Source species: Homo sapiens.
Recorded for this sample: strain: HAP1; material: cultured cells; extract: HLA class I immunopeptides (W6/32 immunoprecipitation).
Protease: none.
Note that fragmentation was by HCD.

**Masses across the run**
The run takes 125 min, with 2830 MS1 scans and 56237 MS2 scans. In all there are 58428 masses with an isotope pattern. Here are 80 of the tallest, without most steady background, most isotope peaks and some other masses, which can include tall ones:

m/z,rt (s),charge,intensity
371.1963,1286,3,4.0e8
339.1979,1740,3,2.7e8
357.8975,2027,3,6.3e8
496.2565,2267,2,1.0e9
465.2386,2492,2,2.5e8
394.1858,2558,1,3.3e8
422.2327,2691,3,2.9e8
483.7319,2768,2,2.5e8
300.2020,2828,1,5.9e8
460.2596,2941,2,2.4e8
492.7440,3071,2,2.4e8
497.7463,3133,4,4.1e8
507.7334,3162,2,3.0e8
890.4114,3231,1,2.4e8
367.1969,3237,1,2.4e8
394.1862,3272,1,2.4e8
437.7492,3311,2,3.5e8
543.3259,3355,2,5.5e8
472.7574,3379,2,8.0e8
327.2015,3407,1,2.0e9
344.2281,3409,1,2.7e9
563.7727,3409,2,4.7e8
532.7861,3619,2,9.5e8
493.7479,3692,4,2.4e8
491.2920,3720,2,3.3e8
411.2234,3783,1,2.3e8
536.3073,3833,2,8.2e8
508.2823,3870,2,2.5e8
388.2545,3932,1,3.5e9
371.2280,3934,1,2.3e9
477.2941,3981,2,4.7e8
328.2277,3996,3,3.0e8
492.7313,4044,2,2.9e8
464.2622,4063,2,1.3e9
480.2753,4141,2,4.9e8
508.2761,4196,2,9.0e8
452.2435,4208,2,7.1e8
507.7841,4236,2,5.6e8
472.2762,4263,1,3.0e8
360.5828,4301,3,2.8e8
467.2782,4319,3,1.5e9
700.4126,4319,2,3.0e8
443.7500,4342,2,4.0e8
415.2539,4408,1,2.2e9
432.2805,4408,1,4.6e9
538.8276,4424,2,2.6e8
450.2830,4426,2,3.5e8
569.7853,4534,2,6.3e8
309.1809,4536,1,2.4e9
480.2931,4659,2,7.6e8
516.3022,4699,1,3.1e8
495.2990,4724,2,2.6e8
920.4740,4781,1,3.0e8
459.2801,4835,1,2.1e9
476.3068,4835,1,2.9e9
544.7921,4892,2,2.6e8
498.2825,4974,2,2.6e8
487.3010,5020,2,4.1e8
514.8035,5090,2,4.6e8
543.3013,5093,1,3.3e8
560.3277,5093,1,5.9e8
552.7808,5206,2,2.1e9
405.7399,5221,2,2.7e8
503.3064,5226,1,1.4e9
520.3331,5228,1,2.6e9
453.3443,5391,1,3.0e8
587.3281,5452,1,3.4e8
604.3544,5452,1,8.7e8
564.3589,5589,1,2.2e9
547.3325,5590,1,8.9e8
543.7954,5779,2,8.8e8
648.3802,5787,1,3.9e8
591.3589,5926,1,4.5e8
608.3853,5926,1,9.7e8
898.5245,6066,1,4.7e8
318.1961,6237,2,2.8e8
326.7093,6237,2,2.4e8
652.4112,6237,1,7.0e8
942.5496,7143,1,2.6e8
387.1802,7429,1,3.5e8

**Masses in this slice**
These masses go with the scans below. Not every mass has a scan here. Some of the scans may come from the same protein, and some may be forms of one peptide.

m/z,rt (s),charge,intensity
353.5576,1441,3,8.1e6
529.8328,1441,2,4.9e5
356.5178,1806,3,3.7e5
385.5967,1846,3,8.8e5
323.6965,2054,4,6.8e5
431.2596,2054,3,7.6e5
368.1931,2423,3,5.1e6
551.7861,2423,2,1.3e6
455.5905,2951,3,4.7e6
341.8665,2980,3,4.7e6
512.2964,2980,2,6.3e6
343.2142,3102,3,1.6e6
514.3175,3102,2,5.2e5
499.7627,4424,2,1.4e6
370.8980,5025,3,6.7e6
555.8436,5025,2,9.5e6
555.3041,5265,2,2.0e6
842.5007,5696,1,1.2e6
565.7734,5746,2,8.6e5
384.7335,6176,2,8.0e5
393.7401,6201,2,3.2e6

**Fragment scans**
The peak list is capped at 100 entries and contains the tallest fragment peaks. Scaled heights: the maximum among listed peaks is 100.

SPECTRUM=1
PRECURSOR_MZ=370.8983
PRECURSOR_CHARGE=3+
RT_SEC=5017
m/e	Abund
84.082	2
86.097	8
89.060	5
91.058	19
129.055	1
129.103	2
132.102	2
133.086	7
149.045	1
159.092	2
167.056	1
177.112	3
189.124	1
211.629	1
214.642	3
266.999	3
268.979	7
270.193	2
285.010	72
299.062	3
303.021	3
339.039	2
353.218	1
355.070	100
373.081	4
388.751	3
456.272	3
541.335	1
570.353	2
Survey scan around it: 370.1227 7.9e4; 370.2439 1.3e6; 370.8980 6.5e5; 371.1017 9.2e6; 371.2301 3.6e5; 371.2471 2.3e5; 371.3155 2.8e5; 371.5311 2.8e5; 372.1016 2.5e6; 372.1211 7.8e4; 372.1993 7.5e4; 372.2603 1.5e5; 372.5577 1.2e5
Matched peaks: K-NH3 immonium = 84.082; L/I immonium = 86.097; y1+ = 132.102; W immonium = 159.092; y2+ = 189.124; b2+ = 270.193; b6-H2O++ = 388.751; b3+ = 456.272; y5-NH3+ = 541.335
Sequences that fit:
1) RLWPKIQGL: high

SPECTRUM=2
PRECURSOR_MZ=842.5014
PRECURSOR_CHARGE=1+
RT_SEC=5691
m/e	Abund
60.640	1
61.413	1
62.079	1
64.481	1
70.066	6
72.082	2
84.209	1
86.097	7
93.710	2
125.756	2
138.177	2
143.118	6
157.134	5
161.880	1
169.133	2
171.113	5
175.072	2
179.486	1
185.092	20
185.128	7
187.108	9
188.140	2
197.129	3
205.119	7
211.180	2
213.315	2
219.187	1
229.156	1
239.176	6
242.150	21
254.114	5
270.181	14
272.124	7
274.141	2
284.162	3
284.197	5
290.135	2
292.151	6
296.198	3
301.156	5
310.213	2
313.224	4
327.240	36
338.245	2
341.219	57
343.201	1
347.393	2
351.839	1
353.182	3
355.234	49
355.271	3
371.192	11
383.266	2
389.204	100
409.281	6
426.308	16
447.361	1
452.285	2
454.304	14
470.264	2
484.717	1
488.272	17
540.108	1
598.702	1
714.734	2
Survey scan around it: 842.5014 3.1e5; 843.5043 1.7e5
Matched peaks: P immonium = 70.066; V immonium = 72.082; L/I immonium = 86.097; int IG-CO = 143.118; a2+ = 157.134; int VP-CO = 169.133; int IG = 171.113; int SS = 175.072; int PS = 185.092; b2+ = 185.128; y2-H2O+ = 187.108; int VP = 197.129; y2+ = 205.119; b3+ = 242.150; int PSS-H2O = 254.114; int GIV = 270.181; int PSS = 272.124; y3-H2O+ = 274.141; int VPS = 284.162; int IGI = 284.197; y3+ = 292.151; int IVP = 310.213; a4+ = 327.240; b4+ = 355.234; y4-H2O+ = 371.192; int IGIV = 383.266; y4+ = 389.204; a5+ = 426.308; b5+ = 454.304; y5-H2O+ = 470.264; y5+ = 488.272
Sequences that fit:
1) AIGIVPSSV: very high

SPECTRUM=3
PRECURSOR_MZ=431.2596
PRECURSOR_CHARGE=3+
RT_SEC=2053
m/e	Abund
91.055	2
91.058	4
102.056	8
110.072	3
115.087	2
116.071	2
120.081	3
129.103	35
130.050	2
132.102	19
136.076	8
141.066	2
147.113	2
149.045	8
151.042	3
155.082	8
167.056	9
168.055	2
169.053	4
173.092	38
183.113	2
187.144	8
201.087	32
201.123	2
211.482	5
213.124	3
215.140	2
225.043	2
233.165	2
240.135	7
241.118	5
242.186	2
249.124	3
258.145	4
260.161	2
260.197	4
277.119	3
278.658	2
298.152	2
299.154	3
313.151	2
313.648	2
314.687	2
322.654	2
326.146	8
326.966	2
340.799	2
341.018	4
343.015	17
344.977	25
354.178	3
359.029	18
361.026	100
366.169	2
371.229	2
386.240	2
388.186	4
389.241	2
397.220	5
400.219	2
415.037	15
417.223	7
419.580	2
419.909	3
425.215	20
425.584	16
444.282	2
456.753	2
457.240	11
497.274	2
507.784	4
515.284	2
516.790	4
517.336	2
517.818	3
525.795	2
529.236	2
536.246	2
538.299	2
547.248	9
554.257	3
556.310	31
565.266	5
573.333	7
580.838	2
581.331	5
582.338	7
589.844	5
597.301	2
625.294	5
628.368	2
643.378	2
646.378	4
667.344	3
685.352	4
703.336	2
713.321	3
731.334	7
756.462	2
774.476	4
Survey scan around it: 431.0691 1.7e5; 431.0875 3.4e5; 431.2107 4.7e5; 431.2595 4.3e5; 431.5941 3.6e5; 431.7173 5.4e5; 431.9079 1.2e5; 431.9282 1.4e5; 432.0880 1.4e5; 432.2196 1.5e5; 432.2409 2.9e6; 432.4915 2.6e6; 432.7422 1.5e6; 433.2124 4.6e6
Matched peaks: E immonium = 102.056; F immonium = 120.081; y1+ = 132.102; b2-H2O+ = 240.135; b2-NH3+ = 241.118; y2-H2O+ = 242.186; b2+ = 258.145; y2+ = 260.197; y5-H2O++ = 314.687; y3-H2O+ = 371.229; b3-NH3+ = 388.186; y3+ = 389.241; prec-NH3+++ = 425.584; y7++ = 444.282; b8-H2O++ = 507.784; b8++ = 516.790; y4+ = 517.336; y8++ = 517.818; y9-H2O++ = 573.333; b9++ = 580.838; y9++ = 582.338; y5-H2O+ = 628.368; y5+ = 646.378; y6-H2O+ = 756.462; y6+ = 774.476
Sequences that fit:
1) KEFLKEKEKL: very high

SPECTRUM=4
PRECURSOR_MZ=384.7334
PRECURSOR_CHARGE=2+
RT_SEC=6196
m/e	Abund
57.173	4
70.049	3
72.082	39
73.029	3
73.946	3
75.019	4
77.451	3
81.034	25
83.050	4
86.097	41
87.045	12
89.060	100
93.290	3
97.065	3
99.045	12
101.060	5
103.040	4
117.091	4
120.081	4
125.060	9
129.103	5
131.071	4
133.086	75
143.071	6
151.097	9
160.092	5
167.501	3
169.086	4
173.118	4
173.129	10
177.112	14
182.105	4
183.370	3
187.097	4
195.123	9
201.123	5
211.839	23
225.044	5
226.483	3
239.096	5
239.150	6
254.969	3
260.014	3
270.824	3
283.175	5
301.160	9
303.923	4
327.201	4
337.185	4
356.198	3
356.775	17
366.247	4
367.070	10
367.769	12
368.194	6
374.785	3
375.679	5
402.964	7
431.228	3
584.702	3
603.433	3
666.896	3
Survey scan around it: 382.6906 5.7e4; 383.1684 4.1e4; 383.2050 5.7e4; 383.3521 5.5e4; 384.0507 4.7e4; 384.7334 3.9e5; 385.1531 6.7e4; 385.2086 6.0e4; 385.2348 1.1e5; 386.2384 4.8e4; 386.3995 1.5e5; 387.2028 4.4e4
Matched peaks: nothing assigned
Sequences that fit: none found

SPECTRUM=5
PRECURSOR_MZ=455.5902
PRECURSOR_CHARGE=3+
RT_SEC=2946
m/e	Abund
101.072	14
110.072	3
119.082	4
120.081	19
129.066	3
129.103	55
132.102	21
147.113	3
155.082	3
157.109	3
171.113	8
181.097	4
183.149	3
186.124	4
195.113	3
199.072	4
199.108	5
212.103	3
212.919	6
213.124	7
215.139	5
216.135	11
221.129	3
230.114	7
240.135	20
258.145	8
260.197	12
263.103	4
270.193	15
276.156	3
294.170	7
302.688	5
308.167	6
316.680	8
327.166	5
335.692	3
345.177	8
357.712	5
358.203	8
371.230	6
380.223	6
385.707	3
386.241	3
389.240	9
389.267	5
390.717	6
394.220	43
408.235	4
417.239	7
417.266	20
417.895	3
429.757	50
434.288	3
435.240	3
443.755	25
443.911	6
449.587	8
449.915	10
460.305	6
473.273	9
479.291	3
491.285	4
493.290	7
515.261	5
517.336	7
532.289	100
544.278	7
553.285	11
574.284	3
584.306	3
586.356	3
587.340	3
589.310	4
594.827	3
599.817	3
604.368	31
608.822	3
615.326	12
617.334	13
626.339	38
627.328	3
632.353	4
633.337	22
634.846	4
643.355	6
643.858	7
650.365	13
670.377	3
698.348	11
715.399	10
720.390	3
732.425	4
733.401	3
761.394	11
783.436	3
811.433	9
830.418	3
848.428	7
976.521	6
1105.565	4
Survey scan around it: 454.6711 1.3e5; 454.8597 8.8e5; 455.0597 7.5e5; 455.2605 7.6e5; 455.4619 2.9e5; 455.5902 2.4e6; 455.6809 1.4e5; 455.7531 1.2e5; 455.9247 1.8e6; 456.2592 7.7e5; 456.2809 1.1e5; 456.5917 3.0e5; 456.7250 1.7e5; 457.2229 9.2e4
Matched peaks: Q immonium = 101.072; F immonium = 120.081; y1+ = 132.102; int TQ-H2O = 212.103; int SK = 216.135; int TQ = 230.114; int KE-H2O = 240.135; int KE = 258.145; y2+ = 260.197; int FD = 263.103; b2+ = 270.193; y5++ = 302.688; b5-H2O++ = 308.167; int SKE-H2O = 327.166; int SKE = 345.177; y6-H2O++ = 357.712; y6-NH3++ = 358.203; y3-H2O+ = 371.230; int KEK = 386.241; y3+ = 389.240; a3+ = 389.267; y7-H2O++ = 408.235; y7++ = 417.239; b3+ = 417.266; prec-H2O+++ = 449.587; prec-NH3+++ = 449.915; int SKEK = 473.273; b4-NH3+ = 515.261; y4+ = 517.336; b4+ = 532.289; b9-H2O++ = 544.278; b9++ = 553.285; y5-H2O+ = 586.356; y5-NH3+ = 587.340; y5+ = 604.368; b10-NH3++ = 608.822; b5-H2O+ = 615.326; b10++ = 617.334; b5+ = 633.337; y6-NH3+ = 715.399; y6+ = 732.425; a6+ = 733.401; b6+ = 761.394; b7-H2O+ = 830.418; b7+ = 848.428; b8+ = 976.521; b9+ = 1105.565
Sequences that fit:
1) RLFDTQSKEKL: very high

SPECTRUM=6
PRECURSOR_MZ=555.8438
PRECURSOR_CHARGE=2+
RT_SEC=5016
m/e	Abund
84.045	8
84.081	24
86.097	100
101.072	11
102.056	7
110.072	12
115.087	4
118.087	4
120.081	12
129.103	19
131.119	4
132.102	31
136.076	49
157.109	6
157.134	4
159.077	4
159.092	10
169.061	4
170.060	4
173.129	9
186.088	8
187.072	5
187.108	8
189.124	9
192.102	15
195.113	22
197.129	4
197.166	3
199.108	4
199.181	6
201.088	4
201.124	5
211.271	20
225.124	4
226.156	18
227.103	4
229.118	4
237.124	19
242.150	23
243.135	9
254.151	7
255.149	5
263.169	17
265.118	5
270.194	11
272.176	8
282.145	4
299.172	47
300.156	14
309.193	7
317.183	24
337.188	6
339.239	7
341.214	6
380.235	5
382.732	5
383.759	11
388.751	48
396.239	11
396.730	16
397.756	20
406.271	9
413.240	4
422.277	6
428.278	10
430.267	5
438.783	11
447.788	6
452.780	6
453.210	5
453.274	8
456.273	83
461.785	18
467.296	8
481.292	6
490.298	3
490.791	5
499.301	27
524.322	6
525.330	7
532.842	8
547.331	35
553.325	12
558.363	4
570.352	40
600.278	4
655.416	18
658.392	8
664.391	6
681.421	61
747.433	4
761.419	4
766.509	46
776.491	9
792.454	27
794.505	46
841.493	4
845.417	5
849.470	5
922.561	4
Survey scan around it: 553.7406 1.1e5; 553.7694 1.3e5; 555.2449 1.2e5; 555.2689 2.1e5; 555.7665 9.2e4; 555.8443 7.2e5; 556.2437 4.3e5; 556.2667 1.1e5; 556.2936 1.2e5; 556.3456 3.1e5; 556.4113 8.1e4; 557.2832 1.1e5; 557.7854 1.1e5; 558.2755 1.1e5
Same neutral mass as scan 1, at another charge and at about the same time. Shared peaks include that scan's b2+, b3+, y1+ and y2+.
Matched peaks: Q-NH3 immonium = 84.045; K-NH3 immonium = 84.081; L/I immonium = 86.097; Q immonium = 101.072; y1+ = 132.102; W immonium = 159.092; int QG = 186.088; y2+ = 189.124; int PK = 226.156; int IQ = 242.150; b2+ = 270.194; y3-H2O+ = 299.172; y3-NH3+ = 300.156; y3+ = 317.183; int PKI = 339.239; b5++ = 341.214; b6-H2O++ = 388.751; b6++ = 397.756; y4-NH3+ = 413.240; a3+ = 428.278; y4+ = 430.267; b7-H2O++ = 452.780; b7-NH3++ = 453.274; b3+ = 456.273; b7++ = 461.785; int PKIQ = 467.296; b8-H2O++ = 481.292; b8++ = 490.298; int PKIQG = 524.322; a4+ = 525.330; prec-NH3++ = 547.331; b4+ = 553.325; y5+ = 558.363; y6+ = 655.416; b5-NH3+ = 664.391; b5+ = 681.421; a6+ = 766.509; b6-H2O+ = 776.491; b6+ = 794.505; y7+ = 841.493; b7+ = 922.561
Sequences that fit:
1) RLWPKIQGL: very high

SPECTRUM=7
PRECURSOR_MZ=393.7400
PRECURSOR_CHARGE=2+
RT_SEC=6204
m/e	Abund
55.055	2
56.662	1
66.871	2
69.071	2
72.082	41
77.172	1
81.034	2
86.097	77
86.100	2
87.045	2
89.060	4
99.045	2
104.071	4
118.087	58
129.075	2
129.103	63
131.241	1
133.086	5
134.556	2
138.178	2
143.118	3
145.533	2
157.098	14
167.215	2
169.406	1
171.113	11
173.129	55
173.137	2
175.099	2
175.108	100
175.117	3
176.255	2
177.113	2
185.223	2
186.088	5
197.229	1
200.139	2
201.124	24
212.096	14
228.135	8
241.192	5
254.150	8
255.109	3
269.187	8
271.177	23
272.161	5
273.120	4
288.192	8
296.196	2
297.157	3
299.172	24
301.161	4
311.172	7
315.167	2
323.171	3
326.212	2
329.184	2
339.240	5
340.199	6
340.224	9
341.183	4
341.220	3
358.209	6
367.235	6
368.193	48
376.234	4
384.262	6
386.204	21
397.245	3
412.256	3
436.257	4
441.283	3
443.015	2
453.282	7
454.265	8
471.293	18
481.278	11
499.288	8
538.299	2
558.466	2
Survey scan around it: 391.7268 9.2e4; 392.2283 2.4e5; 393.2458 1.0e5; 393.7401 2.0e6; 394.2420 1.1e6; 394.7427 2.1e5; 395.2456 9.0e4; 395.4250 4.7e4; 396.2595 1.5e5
Matched peaks: nothing assigned
Sequences that fit: none found

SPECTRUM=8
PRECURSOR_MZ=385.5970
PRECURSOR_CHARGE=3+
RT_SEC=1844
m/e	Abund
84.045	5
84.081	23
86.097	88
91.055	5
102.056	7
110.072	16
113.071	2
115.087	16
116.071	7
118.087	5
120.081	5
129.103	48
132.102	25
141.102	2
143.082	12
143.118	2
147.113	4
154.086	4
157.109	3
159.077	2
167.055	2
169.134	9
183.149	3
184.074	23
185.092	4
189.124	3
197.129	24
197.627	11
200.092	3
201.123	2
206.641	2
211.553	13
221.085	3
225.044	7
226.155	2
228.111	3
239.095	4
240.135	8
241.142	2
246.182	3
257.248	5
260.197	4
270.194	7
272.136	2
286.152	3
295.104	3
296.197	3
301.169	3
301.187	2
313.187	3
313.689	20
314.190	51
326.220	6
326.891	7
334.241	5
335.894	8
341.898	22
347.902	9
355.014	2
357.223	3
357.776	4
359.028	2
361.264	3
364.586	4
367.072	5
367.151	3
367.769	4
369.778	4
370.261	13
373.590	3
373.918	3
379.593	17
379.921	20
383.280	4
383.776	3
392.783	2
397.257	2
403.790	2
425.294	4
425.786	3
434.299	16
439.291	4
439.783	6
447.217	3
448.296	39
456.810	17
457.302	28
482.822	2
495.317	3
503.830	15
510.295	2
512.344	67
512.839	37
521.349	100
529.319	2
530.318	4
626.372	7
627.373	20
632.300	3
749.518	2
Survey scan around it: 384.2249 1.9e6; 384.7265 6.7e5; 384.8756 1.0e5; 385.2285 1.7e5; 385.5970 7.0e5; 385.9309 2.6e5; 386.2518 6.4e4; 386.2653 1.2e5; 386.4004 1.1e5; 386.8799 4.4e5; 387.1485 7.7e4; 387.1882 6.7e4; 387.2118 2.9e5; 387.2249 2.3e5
Matched peaks: E-H2O immonium = 84.045; K-NH3 immonium = 84.081; L/I immonium = 86.097; E immonium = 102.056; y1+ = 132.102; y2+ = 260.197; b2+ = 270.194; b5++ = 334.241; prec-H2O+++ = 379.593; prec-NH3+++ = 379.921; b3+ = 383.280; b6++ = 383.776; y7-H2O++ = 434.299; b7-H2O++ = 439.291; b7-NH3++ = 439.783; b7++ = 448.296; b8-NH3++ = 503.830; b8++ = 512.344; b6-NH3+ = 749.518
Sequences that fit:
1) RILRKVEKI: high

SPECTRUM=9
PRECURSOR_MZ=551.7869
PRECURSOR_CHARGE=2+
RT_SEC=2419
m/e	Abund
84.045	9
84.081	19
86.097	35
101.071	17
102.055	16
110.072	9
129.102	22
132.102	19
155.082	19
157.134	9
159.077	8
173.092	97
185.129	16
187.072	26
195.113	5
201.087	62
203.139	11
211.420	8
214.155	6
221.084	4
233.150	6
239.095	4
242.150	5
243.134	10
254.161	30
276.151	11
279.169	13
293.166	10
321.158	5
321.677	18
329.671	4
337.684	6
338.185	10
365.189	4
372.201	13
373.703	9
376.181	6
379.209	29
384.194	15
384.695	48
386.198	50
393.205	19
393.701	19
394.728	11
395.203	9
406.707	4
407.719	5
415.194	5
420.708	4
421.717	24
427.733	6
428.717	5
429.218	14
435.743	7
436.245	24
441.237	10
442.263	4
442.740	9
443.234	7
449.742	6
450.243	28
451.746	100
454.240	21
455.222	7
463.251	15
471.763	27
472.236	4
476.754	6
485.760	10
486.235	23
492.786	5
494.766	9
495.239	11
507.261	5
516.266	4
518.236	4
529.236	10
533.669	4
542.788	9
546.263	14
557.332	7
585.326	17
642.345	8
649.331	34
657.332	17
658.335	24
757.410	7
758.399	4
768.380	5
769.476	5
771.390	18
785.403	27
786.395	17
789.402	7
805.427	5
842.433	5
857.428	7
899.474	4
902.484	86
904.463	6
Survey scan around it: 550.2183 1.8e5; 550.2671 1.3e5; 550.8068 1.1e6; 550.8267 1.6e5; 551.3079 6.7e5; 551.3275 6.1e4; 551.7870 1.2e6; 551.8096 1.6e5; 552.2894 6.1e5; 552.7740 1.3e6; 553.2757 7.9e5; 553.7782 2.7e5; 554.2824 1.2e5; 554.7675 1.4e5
Matched peaks: E-H2O immonium = 84.045; L/I immonium = 86.097; E immonium = 102.055; H immonium = 110.072; y1+ = 132.102; int GE-CO = 159.077; a2+ = 173.092; int GE = 187.072; int PP = 195.113; b2+ = 201.087; y2-H2O+ = 243.134; int PR = 254.161; b5++ = 276.151; b7-NH3++ = 384.695; b7++ = 393.205; b8++ = 421.717; y8-H2O++ = 442.740; y8-NH3++ = 443.234; y8++ = 451.746; b4+ = 454.240; y4+ = 455.222; b9++ = 486.235; y9-H2O++ = 507.261; y9++ = 516.266; int PPHGE = 518.236; int PRPPH = 585.326; int PRPPHG = 642.345; y6+ = 649.331; a7+ = 757.410; b7-NH3+ = 768.380; b7+ = 785.403; y7+ = 805.427; b8+ = 842.433; y8+ = 902.484
Sequences that fit:
1) AEPRPPHGEL: very high

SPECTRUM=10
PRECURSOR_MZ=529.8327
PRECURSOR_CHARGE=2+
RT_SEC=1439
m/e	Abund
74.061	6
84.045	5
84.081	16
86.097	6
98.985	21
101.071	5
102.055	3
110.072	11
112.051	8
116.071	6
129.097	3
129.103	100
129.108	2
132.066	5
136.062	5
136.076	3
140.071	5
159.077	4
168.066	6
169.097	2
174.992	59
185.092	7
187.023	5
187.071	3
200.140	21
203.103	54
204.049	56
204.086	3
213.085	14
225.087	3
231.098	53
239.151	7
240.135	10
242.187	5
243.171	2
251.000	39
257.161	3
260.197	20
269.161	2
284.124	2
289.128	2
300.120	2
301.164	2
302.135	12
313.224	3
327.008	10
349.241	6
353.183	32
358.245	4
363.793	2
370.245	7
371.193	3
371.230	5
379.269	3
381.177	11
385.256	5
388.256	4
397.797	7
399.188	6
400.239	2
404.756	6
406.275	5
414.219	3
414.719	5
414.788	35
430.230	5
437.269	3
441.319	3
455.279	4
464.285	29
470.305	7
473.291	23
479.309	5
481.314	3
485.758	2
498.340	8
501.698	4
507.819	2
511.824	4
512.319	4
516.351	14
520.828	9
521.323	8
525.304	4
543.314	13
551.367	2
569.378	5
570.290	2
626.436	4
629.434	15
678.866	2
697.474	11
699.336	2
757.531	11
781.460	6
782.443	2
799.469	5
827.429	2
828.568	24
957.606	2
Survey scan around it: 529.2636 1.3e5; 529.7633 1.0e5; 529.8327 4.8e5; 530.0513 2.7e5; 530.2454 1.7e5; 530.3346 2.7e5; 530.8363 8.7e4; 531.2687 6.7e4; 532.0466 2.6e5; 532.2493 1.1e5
Matched peaks: a1+ = 74.061; E-H2O immonium = 84.045; K-NH3 immonium = 84.081; L/I immonium = 86.097; Q immonium = 101.071; E immonium = 102.055; a2+ = 203.103; b2-H2O+ = 213.085; b2+ = 231.098; y2-H2O+ = 242.187; y2-NH3+ = 243.171; y2+ = 260.197; b3-H2O+ = 284.124; b3+ = 302.135; int AKI = 313.224; y3-H2O+ = 370.245; y3-NH3+ = 371.230; y6++ = 379.269; int KQK = 385.256; y3+ = 388.256; b7++ = 400.239; y7-NH3++ = 406.275; y7++ = 414.788; b4+ = 430.230; int AKIK = 441.319; b8-H2O++ = 455.279; b8++ = 464.285; y8-H2O++ = 470.305; y8++ = 479.309; y4-H2O+ = 498.340; y4+ = 516.351; prec-H2O++ = 520.828; prec-NH3++ = 521.323; b5-H2O+ = 525.304; b5+ = 543.314; y5+ = 629.434; y6+ = 757.531; b7-H2O+ = 781.460; b7-NH3+ = 782.443; b7+ = 799.469; y7+ = 828.568; y8+ = 957.606
Sequences that fit:
1) TEAKIKQKL: very high

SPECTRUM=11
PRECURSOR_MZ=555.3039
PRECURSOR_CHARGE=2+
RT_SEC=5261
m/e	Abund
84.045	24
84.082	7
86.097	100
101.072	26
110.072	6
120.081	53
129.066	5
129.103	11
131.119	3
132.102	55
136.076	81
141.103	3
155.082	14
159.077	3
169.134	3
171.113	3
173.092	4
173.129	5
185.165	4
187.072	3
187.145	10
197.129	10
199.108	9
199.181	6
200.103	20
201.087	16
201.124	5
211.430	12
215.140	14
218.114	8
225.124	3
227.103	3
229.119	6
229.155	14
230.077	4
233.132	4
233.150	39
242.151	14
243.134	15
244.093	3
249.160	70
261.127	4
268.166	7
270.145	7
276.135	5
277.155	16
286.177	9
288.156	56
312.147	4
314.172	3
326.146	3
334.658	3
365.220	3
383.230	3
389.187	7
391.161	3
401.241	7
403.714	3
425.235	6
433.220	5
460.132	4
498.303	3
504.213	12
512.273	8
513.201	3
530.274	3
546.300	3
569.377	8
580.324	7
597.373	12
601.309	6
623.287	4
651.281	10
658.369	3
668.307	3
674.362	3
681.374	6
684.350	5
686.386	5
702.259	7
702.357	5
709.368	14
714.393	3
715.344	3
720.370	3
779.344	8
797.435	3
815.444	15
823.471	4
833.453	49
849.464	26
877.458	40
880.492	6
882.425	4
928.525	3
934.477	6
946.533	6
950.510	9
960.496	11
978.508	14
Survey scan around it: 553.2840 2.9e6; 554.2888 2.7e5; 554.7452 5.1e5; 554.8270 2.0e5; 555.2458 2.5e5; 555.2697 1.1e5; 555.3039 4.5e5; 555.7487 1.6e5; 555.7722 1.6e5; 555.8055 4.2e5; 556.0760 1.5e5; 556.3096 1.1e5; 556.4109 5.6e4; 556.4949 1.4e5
Matched peaks: E-H2O immonium = 84.045; L/I immonium = 86.097; F immonium = 120.081; y1+ = 132.102; Y immonium = 136.076; int AT-H2O = 155.082; int AT = 173.092; int EP-CO = 199.108; y2-H2O+ = 215.140; int EP = 227.103; y2+ = 233.150; a2+ = 249.160; int PAT = 270.145; b2+ = 277.155; y3-H2O+ = 286.177; y4-H2O+ = 383.230; y4+ = 401.241; b6++ = 403.714; int FRE = 433.220; y5-H2O+ = 512.273; int FREP = 530.274; prec-H2O++ = 546.300; b4+ = 580.324; a5+ = 681.374; y6+ = 686.386; b5+ = 709.368; y7-H2O+ = 815.444; y7+ = 833.453; a7+ = 849.464; b7+ = 877.458; y8-H2O+ = 928.525; y8+ = 946.533; a8+ = 950.510; b8-H2O+ = 960.496; b8+ = 978.508
Sequences that fit:
1) YLFREPATI: very high

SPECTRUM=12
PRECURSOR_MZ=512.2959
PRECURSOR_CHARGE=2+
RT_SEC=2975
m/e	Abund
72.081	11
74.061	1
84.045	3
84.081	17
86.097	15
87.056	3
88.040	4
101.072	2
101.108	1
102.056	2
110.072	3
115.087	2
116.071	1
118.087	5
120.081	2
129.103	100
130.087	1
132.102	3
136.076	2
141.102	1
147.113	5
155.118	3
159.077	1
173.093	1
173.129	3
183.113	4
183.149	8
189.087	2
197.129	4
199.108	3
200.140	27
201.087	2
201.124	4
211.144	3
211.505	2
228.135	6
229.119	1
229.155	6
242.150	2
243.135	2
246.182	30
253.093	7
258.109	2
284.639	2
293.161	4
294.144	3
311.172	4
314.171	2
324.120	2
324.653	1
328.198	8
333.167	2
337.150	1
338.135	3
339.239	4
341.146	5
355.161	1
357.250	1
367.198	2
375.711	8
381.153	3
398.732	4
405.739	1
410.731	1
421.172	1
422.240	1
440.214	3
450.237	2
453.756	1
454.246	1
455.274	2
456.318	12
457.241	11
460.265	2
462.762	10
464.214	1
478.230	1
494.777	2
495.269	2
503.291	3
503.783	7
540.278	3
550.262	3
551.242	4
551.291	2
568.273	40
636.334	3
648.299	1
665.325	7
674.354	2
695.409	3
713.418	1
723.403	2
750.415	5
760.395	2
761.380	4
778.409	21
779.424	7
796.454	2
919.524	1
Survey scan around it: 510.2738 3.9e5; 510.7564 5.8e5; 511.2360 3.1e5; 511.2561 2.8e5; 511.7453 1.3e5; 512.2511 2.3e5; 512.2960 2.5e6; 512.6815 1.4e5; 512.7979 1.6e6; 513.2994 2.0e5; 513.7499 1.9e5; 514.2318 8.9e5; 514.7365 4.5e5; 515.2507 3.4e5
Matched peaks: V immonium = 72.081; a1+ = 74.061; E-H2O immonium = 84.045; K-NH3 immonium = 84.081; L/I immonium = 86.097; K immonium = 101.108; E immonium = 102.056; H immonium = 110.072; y1+ = 118.087; y2-NH3+ = 229.155; y2+ = 246.182; b5++ = 284.639; b6++ = 333.167; int PLK = 339.239; b8++ = 453.756; y4+ = 456.318; prec-H2O++ = 503.291; prec-NH3++ = 503.783; a5+ = 540.278; b5-H2O+ = 550.262; b5+ = 568.273; b6+ = 665.325; a7+ = 750.415; b7-H2O+ = 760.395; b7+ = 778.409
Sequences that fit:
1) TESHIPLKV: high

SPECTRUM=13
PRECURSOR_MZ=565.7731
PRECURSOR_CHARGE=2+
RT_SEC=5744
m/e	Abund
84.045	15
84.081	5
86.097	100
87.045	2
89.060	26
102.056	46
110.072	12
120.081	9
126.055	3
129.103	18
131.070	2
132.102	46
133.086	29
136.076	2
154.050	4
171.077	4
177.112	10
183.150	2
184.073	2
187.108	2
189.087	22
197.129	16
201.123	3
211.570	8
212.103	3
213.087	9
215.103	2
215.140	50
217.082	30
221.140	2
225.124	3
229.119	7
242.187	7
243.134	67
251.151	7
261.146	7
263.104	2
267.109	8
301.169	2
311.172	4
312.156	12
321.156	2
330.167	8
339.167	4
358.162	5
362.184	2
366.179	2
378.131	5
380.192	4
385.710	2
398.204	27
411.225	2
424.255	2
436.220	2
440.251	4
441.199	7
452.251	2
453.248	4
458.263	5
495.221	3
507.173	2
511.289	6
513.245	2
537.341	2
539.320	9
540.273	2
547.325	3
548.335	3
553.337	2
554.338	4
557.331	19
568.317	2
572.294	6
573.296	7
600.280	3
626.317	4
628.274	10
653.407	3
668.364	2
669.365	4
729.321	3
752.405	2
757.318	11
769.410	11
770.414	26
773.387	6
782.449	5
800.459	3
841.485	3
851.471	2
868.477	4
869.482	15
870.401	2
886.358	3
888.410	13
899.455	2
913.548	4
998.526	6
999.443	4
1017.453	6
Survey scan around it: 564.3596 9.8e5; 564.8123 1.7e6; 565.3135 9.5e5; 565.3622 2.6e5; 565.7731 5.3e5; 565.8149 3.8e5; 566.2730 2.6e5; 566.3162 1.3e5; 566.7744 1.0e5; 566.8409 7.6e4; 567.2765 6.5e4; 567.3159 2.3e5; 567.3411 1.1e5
Matched peaks: E-H2O immonium = 84.045; L/I immonium = 86.097; E immonium = 102.056; H immonium = 110.072; F immonium = 120.081; y1+ = 132.102; int DI-CO = 201.123; a2+ = 215.140; b2-H2O+ = 225.124; int DI = 229.119; b2+ = 243.134; int IH = 251.151; y2+ = 261.146; int DF = 263.104; int HE = 267.109; a3+ = 330.167; b3+ = 358.162; int DIH = 366.179; int DFD = 378.131; y3-H2O+ = 380.192; y3+ = 398.204; int DIHE = 495.221; int EDFD = 507.173; y4+ = 511.289; int FDIH = 513.245; y5+ = 626.317; y6+ = 773.387; b7+ = 870.401; y7+ = 888.410; b8+ = 999.443; y8+ = 1017.453
Sequences that fit:
1) LEDFDIHEL: very high
Another precursor seems to contribute: SEIKVPDVEL [z=2] - b2+ = 217.082; b4+ = 458.263; b5+ = 557.331; y5+ = 572.294; b7+ = 769.410; b8+ = 868.477

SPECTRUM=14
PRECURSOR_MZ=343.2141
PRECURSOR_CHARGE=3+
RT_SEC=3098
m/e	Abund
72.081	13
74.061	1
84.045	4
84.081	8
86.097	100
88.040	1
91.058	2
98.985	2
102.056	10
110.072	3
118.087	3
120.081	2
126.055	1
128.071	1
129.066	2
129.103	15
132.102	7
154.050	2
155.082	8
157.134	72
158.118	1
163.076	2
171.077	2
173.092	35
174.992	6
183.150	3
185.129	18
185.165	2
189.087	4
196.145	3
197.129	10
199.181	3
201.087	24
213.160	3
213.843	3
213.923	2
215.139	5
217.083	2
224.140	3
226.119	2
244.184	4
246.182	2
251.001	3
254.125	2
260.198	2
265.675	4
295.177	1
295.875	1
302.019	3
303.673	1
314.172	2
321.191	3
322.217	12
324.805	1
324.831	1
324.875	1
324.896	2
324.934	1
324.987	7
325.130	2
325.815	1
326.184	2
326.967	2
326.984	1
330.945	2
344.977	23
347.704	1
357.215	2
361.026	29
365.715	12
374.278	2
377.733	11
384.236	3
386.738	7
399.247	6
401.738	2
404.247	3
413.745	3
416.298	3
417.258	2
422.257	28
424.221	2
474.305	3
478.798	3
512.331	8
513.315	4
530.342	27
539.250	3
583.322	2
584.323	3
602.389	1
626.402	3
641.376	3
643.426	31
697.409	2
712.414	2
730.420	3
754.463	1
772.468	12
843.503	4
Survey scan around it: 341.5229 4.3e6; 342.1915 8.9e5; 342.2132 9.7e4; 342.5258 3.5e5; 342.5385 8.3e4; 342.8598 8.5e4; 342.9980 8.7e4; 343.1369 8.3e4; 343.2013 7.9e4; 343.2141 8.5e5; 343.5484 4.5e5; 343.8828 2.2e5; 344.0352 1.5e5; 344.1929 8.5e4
Matched peaks: E-H2O immonium = 84.045; K-NH3 immonium = 84.081; L/I immonium = 86.097; E immonium = 102.056; y1+ = 132.102; a2+ = 157.134; int AE-CO = 173.092; b2+ = 185.129; int AE = 201.087; y2+ = 260.198; y4++ = 265.675; int LAE = 314.172; y5++ = 322.217; y6-H2O++ = 377.733; int INR = 384.236; y6++ = 386.738; int NRK = 399.247; y7-NH3++ = 413.745; y3+ = 416.298; y7++ = 422.257; y8++ = 478.798; y4-H2O+ = 512.331; y4-NH3+ = 513.315; y4+ = 530.342; y5-NH3+ = 626.402; y5+ = 643.426; y6-H2O+ = 754.463; y6+ = 772.468; y7+ = 843.503
Sequences that fit:
1) ALAEINRKI: very high

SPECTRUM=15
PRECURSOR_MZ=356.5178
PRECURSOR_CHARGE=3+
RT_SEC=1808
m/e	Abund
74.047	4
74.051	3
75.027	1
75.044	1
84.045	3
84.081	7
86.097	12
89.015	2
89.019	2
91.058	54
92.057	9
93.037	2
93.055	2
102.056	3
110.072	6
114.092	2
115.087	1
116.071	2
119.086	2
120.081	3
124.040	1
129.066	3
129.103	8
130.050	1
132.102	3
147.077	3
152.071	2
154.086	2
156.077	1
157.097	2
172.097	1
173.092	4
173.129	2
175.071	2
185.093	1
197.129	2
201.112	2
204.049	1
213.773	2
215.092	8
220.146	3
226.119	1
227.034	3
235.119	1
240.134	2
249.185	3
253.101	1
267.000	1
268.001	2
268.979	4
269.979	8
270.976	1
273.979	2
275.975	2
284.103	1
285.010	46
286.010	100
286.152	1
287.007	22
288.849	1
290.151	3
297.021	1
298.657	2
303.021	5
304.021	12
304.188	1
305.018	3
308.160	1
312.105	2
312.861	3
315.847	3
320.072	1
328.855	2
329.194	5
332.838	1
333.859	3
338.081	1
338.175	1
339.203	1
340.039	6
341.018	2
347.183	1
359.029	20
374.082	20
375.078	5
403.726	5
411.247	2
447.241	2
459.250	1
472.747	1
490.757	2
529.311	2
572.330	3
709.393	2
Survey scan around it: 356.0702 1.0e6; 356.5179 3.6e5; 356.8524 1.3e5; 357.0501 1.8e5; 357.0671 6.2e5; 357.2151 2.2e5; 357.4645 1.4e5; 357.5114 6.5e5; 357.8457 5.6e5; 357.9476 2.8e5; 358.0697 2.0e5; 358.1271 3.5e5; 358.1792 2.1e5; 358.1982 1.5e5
Matched peaks: L/I immonium = 86.097; H immonium = 110.072; y1-H2O+ = 114.092; F immonium = 120.081; y1+ = 132.102; a2+ = 147.077; b2+ = 175.071; y6++ = 403.726; y7++ = 447.241; y8++ = 490.757; y4+ = 572.330; y5+ = 709.393
Sequences that fit:
1) SSSPHFRHL: high

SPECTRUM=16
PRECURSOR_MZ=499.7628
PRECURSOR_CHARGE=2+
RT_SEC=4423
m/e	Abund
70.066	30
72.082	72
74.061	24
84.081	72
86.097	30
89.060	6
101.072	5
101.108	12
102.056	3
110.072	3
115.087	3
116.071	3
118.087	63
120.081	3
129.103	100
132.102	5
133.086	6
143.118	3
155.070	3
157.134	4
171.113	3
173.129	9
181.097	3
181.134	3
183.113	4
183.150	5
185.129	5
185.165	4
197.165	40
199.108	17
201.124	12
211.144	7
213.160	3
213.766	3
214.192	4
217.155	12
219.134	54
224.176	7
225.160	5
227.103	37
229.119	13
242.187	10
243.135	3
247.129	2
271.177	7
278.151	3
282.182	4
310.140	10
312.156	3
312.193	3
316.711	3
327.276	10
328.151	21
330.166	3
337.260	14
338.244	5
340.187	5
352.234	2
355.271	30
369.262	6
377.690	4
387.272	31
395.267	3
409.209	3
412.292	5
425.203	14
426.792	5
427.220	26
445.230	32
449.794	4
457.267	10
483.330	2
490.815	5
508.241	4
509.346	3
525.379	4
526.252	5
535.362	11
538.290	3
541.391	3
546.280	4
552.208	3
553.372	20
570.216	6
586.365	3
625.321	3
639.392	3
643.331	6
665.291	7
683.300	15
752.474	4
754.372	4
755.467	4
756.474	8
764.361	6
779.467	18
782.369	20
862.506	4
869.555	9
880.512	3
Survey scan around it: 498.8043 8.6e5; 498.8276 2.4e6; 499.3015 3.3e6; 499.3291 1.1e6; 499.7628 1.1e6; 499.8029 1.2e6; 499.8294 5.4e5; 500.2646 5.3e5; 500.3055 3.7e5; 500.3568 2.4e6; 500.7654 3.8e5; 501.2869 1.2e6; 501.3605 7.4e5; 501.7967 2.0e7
Matched peaks: V immonium = 72.082; T immonium = 74.061; L/I immonium = 86.097; E immonium = 102.056; H immonium = 110.072; y1+ = 118.087; y2+ = 217.155; b5-H2O+ = 552.208; b5+ = 570.216; b6-H2O+ = 665.291; b6+ = 683.300; a7+ = 754.372; b7-H2O+ = 764.361; b7+ = 782.369
Sequences that fit:
1) SEDHTLVVV: high
Another precursor seems to contribute: KILPTPETV [z=2] - y2+ = 219.134; b2+ = 242.187; b3+ = 355.271; y4+ = 445.230; y5+ = 546.280; b5+ = 553.372; y6+ = 643.331; b7+ = 779.467; b8+ = 880.512

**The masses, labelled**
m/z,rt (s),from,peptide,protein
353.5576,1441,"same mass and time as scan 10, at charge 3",TEAKIKQKL,SMC1A
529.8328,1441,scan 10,TEAKIKQKL,SMC1A
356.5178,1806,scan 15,SSSPHFRHL,DROSHA
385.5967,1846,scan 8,RILRKVEKI,TYMS
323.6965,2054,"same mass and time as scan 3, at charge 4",KEFLKEKEKL,AMOTL1
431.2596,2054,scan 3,KEFLKEKEKL,AMOTL1
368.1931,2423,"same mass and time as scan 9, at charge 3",AEPRPPHGEL,TYMS
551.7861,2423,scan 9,AEPRPPHGEL,TYMS
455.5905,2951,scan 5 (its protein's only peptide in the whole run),RLFDTQSKEKL,WDR45 (rests on one peptide)
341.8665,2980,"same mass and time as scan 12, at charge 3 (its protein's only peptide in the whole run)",TESHIPLKV,PCDHGA5 (rests on one peptide)
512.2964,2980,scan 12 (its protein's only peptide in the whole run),TESHIPLKV,PCDHGA5 (rests on one peptide)
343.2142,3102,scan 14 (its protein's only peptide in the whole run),ALAEINRKI,C16orf87 (rests on one peptide)
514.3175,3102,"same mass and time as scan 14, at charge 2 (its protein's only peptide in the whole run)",ALAEINRKI,C16orf87 (rests on one peptide)
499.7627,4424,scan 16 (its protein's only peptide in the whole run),SEDHTLVVV,FBXW9 (rests on one peptide)
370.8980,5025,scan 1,RLWPKIQGL,DDIT4
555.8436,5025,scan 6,RLWPKIQGL,DDIT4
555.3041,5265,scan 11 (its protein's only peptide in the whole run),YLFREPATI,NDUFS8 (rests on one peptide)
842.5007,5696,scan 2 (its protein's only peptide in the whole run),AIGIVPSSV,HACD2 (rests on one peptide)
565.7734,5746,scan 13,LEDFDIHEL,MARCHF7
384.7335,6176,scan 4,unlabelled,-
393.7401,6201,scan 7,unlabelled,-

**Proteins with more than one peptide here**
- Scans 8 and 9: 2 peptides of Thymidylate synthase (TYMS, P04818). These scans cover residues 22-31 and 280-288 of its 313 residues.